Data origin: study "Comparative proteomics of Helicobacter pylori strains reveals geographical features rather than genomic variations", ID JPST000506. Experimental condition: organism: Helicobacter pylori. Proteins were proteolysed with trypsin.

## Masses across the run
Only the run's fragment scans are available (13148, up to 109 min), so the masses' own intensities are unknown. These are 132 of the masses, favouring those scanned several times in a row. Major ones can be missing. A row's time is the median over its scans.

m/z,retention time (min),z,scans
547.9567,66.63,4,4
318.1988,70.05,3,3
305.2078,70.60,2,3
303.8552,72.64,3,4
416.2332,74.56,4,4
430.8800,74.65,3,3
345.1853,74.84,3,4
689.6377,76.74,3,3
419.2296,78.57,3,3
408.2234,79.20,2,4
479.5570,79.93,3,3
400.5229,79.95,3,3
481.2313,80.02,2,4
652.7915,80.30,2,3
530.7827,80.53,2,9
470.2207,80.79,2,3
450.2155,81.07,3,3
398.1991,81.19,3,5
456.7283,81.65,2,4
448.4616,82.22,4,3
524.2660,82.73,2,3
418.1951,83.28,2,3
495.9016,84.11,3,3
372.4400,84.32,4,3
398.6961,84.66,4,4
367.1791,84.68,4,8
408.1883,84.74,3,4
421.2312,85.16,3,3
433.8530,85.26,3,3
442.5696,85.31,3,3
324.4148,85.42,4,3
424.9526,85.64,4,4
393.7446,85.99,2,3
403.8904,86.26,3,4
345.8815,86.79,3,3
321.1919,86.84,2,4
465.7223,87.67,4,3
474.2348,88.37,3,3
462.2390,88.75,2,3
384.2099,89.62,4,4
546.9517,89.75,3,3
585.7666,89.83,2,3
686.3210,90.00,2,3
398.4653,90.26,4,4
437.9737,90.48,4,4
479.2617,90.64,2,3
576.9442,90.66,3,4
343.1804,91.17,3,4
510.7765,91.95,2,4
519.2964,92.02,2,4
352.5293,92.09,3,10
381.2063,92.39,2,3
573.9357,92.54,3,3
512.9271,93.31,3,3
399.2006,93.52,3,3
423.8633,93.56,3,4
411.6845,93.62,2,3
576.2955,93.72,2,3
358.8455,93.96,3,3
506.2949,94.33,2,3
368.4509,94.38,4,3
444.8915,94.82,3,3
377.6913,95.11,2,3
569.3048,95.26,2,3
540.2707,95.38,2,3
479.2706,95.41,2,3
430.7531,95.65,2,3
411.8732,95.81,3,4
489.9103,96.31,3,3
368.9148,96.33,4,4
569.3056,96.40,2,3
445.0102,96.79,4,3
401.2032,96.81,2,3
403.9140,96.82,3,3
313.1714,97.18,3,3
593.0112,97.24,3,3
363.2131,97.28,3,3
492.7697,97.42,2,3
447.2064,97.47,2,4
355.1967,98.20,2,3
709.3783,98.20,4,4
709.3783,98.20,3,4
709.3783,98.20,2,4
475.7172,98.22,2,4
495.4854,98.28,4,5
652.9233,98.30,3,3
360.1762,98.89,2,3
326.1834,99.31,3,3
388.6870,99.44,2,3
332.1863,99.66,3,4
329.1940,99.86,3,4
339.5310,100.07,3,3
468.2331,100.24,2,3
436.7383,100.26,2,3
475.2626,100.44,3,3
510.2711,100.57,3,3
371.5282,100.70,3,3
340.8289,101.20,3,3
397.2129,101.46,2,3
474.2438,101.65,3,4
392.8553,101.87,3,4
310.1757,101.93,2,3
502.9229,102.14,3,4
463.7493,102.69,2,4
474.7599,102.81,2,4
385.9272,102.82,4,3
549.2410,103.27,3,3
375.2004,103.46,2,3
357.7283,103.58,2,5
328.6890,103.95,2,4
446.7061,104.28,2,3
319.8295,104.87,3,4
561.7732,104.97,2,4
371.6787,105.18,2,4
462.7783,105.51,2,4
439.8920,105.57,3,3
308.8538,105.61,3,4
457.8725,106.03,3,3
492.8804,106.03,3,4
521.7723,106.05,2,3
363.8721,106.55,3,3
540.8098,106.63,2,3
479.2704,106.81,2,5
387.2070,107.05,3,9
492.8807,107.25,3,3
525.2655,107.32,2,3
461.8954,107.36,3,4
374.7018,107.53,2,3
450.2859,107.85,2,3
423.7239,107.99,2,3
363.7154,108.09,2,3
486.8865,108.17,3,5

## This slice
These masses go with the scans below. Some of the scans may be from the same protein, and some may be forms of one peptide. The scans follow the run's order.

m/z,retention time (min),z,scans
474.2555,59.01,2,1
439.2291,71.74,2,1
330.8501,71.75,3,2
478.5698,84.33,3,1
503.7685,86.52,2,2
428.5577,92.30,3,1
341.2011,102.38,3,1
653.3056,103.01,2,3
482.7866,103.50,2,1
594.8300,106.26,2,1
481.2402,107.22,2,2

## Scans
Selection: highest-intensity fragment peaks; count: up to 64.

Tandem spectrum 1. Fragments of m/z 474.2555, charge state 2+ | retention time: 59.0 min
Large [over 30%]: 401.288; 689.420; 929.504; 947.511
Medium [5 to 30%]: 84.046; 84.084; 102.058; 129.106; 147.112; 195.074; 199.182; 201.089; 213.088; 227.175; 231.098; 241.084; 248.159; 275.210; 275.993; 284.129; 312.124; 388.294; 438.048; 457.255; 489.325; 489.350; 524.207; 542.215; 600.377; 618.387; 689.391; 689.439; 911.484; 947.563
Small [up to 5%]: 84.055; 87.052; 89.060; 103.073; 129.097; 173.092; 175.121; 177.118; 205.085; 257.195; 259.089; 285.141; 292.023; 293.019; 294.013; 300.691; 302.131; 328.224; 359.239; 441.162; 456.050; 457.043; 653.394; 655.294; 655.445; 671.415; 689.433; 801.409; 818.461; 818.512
Annotated peaks: 84.05 (imm. E-H2O), 147.11 (y1), 231.10 (a2), 241.08 (b2-H2O), 259.09 (b2), 275.21 (y2), 300.69 (y5-H2O++), 302.13 (a3), 312.12 (b3-H2O), 388.29 (y3), 441.16 (b4-H2O), 542.22 (b5-H2O), 600.38 (y5-H2O), 618.39 (y5), 655.29 (b6-H2O), 671.42 (y6-H2O), 689.42 (y6), 801.41 (b7), 818.46 (y7), 947.51 (p)
Leading candidate: EEAETIKK
Posterior probability: 95%

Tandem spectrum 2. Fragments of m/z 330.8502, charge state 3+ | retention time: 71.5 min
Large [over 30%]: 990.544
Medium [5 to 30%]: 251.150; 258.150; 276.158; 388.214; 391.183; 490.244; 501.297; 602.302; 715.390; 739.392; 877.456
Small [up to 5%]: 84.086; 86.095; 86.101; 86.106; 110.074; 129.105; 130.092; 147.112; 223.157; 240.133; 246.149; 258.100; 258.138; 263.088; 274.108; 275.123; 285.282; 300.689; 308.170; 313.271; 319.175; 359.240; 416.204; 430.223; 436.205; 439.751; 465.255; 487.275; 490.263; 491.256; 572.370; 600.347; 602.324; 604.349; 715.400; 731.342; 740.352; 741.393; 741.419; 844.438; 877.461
Annotated peaks: 86.10 (imm. L/I), 147.11 (y1), 223.16 (a2), 251.15 (b2), 258.15 (y2-H2O), 276.16 (y2), 300.69 (b5++), 388.21 (b3), 391.18 (y3), 430.22 (y7-H2O++), 490.24 (y4), 501.30 (b4), 715.39 (b6), 844.44 (b7), 877.46 (y7), 990.54 (p)
Leading candidate: LHHLVDEK
Posterior probability: 99%

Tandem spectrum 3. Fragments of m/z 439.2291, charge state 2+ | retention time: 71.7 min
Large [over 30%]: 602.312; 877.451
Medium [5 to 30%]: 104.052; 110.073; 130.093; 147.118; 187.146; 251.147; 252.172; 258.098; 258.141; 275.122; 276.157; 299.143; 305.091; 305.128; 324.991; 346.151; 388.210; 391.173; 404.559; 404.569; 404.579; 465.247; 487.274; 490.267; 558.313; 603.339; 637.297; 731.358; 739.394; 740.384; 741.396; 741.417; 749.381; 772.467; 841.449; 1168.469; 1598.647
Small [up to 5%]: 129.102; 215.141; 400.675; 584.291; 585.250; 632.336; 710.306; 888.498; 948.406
Compared with scan 2, this peptide measures about 113.09 Da lighter. The peaks in common include scan 2's y2. Shifted by that mass: that scan's b3 to 275.12 (b2 here), b4 to 388.21 (b3 here), b6 to 602.31 (b5 here), b7 to 731.36 (b6 here).
Annotated peaks: 110.07 (imm. H), 129.10 (y1-H2O), 258.14 (y2-H2O), 275.12 (b2), 276.16 (y2), 388.21 (b3), 465.25 (internal HLVD), 487.27 (b4), 584.29 (b5-H2O), 602.31 (b5), 603.34 (y5), 731.36 (b6), 740.38 (y6), 877.45 (p)
Leading candidate: HHLVDEK
Posterior probability: 99%

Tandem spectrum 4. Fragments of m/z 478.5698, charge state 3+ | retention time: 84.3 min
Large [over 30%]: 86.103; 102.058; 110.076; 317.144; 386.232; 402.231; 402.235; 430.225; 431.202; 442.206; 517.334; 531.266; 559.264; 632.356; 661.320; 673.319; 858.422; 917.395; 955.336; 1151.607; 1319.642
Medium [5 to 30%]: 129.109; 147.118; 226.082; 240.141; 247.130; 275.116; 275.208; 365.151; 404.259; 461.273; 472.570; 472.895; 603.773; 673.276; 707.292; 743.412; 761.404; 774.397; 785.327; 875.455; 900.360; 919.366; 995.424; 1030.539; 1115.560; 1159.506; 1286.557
Annotated peaks: 275.21 (y2), 317.14 (b2), 386.23 (y3-H2O), 402.23 (a3), 430.23 (b3), 472.57 (p-H2O+++), 472.90 (p-NH3+++), 517.33 (y4), 559.26 (b4), 632.36 (y5), 673.32 (b5), 761.40 (y6), 785.33 (b6-NH3), 858.42 (y7-NH3), 875.46 (y7), 900.36 (b7-NH3), 917.40 (b7), 1159.51 (b9)
Leading candidate: RC[+57.0215]IENEDIEKK
Posterior probability: 90%

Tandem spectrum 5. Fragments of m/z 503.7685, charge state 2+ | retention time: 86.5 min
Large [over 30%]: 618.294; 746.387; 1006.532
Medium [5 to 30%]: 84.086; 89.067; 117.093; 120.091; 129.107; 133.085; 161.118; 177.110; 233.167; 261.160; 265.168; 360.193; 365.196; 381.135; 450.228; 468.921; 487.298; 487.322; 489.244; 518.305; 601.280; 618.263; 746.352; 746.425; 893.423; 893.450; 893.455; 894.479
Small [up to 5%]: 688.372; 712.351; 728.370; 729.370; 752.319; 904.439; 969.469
Annotated peaks: 233.17 (a2), 261.16 (b2), 360.19 (y3), 489.24 (y4), 518.31 (b4), 618.29 (y5), 728.37 (y6-H2O), 729.37 (y6-NH3), 746.39 (y6), 893.45 (y7), 1006.53 (p)
Leading candidate: LFKEENAR
Posterior probability: 90%

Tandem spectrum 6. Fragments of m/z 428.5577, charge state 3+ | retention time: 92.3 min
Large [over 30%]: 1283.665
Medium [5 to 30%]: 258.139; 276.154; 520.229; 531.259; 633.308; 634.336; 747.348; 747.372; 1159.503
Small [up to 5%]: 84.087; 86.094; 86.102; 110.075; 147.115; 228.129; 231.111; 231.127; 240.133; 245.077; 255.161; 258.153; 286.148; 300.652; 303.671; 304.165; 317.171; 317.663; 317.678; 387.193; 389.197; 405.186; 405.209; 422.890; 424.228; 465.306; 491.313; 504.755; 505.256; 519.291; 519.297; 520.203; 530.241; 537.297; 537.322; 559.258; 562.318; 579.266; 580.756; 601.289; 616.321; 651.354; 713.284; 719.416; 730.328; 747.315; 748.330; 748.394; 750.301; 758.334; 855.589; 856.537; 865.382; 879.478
Annotated peaks: 86.09 (imm. L/I), 147.12 (y1), 276.15 (y2), 317.66 (b5-NH3++), 387.19 (y3-H2O), 422.89 (p-NH3+++), 424.23 (b3), 504.76 (b8++), 519.30 (b4-H2O), 520.23 (y4), 537.32 (b4), 633.31 (y5), 634.34 (b5-NH3), 651.35 (b5), 730.33 (y6-NH3), 747.35 (y6), 879.48 (b7)
Leading candidate: [+57.0215]-KHTLNLDEEK
Posterior probability: 45%
Alternatives: KH[+57.0215]TLNLDEEK (20%); K[+57.0215]HTLNLDEEK (5%)

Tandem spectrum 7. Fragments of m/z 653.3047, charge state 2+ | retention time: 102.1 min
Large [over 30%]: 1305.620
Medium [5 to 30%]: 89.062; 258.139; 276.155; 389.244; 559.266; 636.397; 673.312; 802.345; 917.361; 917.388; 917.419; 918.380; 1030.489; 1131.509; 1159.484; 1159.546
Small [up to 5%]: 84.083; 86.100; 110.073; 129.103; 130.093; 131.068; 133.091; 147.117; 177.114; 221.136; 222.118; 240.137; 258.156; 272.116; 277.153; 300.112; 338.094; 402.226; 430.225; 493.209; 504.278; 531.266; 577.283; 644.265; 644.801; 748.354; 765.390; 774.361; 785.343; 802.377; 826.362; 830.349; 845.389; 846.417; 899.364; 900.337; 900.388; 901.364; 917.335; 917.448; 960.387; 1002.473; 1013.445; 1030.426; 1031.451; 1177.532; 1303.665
Compared with scan 4, the neutral mass is about 128.09 Da lighter. Recurring here: that scan's b3, b4, b5, b7 and b9. Shifted by that mass: that scan's y4 to 389.24 (y3 here).
Annotated peaks: 129.10 (y1-H2O), 276.16 (y2), 300.11 (b2-NH3), 389.24 (y3), 402.23 (a3), 430.23 (b3), 559.27 (b4), 644.80 (p-NH3++), 673.31 (b5), 774.36 (a6), 802.35 (b6), 899.36 (b7-H2O), 900.34 (b7-NH3), 917.39 (b7), 1013.45 (b8-NH3), 1131.51 (y9-H2O), 1159.48 (b9), 1305.62 (p)
Leading candidate: RC[+57.0215]IENEDIEK
Posterior probability: 99%

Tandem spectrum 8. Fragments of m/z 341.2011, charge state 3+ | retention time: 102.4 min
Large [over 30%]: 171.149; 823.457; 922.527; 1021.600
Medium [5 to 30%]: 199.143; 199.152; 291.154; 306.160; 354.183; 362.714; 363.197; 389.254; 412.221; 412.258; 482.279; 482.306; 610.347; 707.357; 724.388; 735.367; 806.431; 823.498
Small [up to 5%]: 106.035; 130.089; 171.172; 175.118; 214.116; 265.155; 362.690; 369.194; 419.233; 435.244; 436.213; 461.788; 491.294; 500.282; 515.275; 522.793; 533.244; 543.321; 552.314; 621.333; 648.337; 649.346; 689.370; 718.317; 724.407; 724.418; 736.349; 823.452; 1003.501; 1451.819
Annotated peaks: 171.15 (a2), 175.12 (y1), 199.14 (b2), 354.18 (y5-NH3++), 362.69 (y5++), 369.19 (y2), 412.26 (b4), 482.28 (y3), 610.35 (y4), 707.36 (y5-NH3), 724.39 (y5), 806.43 (y6-NH3), 823.45 (y6), 922.53 (y7)
Leading candidate: VVVNQLH[+57.0215]R
Posterior probability: 90%

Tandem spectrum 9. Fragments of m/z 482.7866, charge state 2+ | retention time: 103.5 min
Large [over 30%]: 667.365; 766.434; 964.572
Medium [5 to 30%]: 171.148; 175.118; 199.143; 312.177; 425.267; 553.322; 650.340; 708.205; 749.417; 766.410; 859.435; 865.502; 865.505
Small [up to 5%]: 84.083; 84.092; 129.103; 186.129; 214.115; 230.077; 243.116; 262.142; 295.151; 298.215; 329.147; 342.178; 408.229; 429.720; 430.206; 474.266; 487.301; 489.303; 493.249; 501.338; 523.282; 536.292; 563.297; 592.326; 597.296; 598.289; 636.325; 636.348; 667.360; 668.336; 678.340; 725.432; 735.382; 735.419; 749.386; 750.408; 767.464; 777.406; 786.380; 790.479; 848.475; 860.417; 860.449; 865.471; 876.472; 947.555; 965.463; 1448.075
Compared with scan 8, the neutral mass is about 57.02 Da lighter. Recurring here: that scan's b2 and y1. Shifted by that mass: scan 8's y2 to 312.18, y3 to 425.27, y4 to 553.32, y5 to 667.37, y6 to 766.43.
Annotated peaks: 171.15 (a2), 175.12 (y1), 199.14 (b2), 295.15 (y2-NH3), 298.22 (b3), 312.18 (y2), 342.18 (internal VNQ), 408.23 (y3-NH3), 425.27 (y3), 474.27 (p-NH3++), 493.25 (internal NQLH), 523.28 (b5-NH3), 536.29 (y4-NH3), 553.32 (y4), 650.34 (y5-NH3), 667.37 (y5), 749.42 (y6-NH3), 766.43 (y6), 848.48 (y7-NH3), 865.50 (y7), 964.57 (p)
Leading candidate: VVVNQLHR
Posterior probability: 99%

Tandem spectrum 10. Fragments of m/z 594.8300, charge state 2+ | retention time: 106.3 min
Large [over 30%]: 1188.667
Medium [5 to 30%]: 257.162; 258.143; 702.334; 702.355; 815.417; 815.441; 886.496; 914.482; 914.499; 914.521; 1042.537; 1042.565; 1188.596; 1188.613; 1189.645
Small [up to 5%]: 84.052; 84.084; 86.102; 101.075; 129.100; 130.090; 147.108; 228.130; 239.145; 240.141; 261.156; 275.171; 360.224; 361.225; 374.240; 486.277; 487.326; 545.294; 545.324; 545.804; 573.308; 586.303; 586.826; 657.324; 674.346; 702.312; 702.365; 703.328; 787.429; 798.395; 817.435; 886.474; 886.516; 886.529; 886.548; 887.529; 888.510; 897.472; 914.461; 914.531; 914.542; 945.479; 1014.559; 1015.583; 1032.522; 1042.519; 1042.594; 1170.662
Annotated peaks: 257.16 (y2-H2O), 258.14 (y2-NH3), 275.17 (y2), 374.24 (y3), 486.28 (b4), 487.33 (y4), 573.31 (b5), 674.35 (a6), 702.33 (b6), 798.40 (b7-NH3), 815.42 (b7), 897.47 (b8-NH3), 914.50 (b8), 1014.56 (y9-H2O), 1042.57 (b9), 1188.67 (p)
Leading candidate: RVTESELVQK
Posterior probability: 99%

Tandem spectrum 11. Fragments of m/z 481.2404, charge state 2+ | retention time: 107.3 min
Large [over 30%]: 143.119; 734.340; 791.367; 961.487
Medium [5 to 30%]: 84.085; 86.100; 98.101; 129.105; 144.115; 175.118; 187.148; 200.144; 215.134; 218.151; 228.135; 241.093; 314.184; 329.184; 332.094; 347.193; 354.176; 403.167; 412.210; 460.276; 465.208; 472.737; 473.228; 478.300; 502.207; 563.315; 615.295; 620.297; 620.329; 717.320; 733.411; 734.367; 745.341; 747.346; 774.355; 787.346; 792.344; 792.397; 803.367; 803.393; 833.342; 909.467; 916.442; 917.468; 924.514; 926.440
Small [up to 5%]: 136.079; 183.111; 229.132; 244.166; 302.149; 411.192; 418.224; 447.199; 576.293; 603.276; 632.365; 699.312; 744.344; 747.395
Annotated peaks: 143.12 (a1), 218.15 (y2), 228.14 (b2), 302.15 (y5-NH3++), 314.18 (a3), 329.18 (y3-H2O), 347.19 (y3), 403.17 (internal C[+57.0215]LE), 460.28 (y4), 472.74 (p-NH3++), 502.21 (b4), 603.28 (y5-NH3), 615.30 (b5), 620.30 (y5), 717.32 (y6-NH3), 734.34 (y6), 744.34 (b6), 774.36 (y7-NH3), 791.37 (y7)
Leading candidate: [+57.0215]-LGNC[+57.0215]LEAK
Posterior probability: 85%

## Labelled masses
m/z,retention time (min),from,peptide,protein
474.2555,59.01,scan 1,EEAETIKK,rplL
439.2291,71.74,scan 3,HHLVDEK,rpoBC
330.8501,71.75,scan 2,LHHLVDEK,rpoBC
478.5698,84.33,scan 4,RC[+57.0215]IENEDIEKK,fliS
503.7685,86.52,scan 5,LFKEENAR,rpoBC
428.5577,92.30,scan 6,[+57.0215]-KHTLNLDEEK (only a guess),"M3 family oligoendopeptidase (A0A7K1NZH6), if the peptide is right"
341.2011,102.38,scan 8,VVVNQLH[+57.0215]R,rpoBC
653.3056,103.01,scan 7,RC[+57.0215]IENEDIEK,fliS
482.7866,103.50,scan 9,VVVNQLHR,rpoBC
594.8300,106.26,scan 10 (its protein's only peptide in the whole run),RVTESELVQK,a variant or close relative of cdh (rests on one peptide)
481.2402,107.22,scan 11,[+57.0215]-LGNC[+57.0215]LEAK,ATP-dependent nuclease subunit B (A0AAE7DTI2)

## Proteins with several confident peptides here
- Scans 2, 3, 5, 8 and 9: 4 peptides of Bifunctional DNA-directed RNA polymerase subunit beta-beta' (rpoBC, O25806). These scans cover residues 147-154, 1267-1274 and 2794-2801 of its 2890 residues.
- Scans 4 and 7: 2 peptides of Flagellar secretion chaperone FliS (fliS, A0AAE7DUB1). These scans cover residues 40-50 of its 126 residues.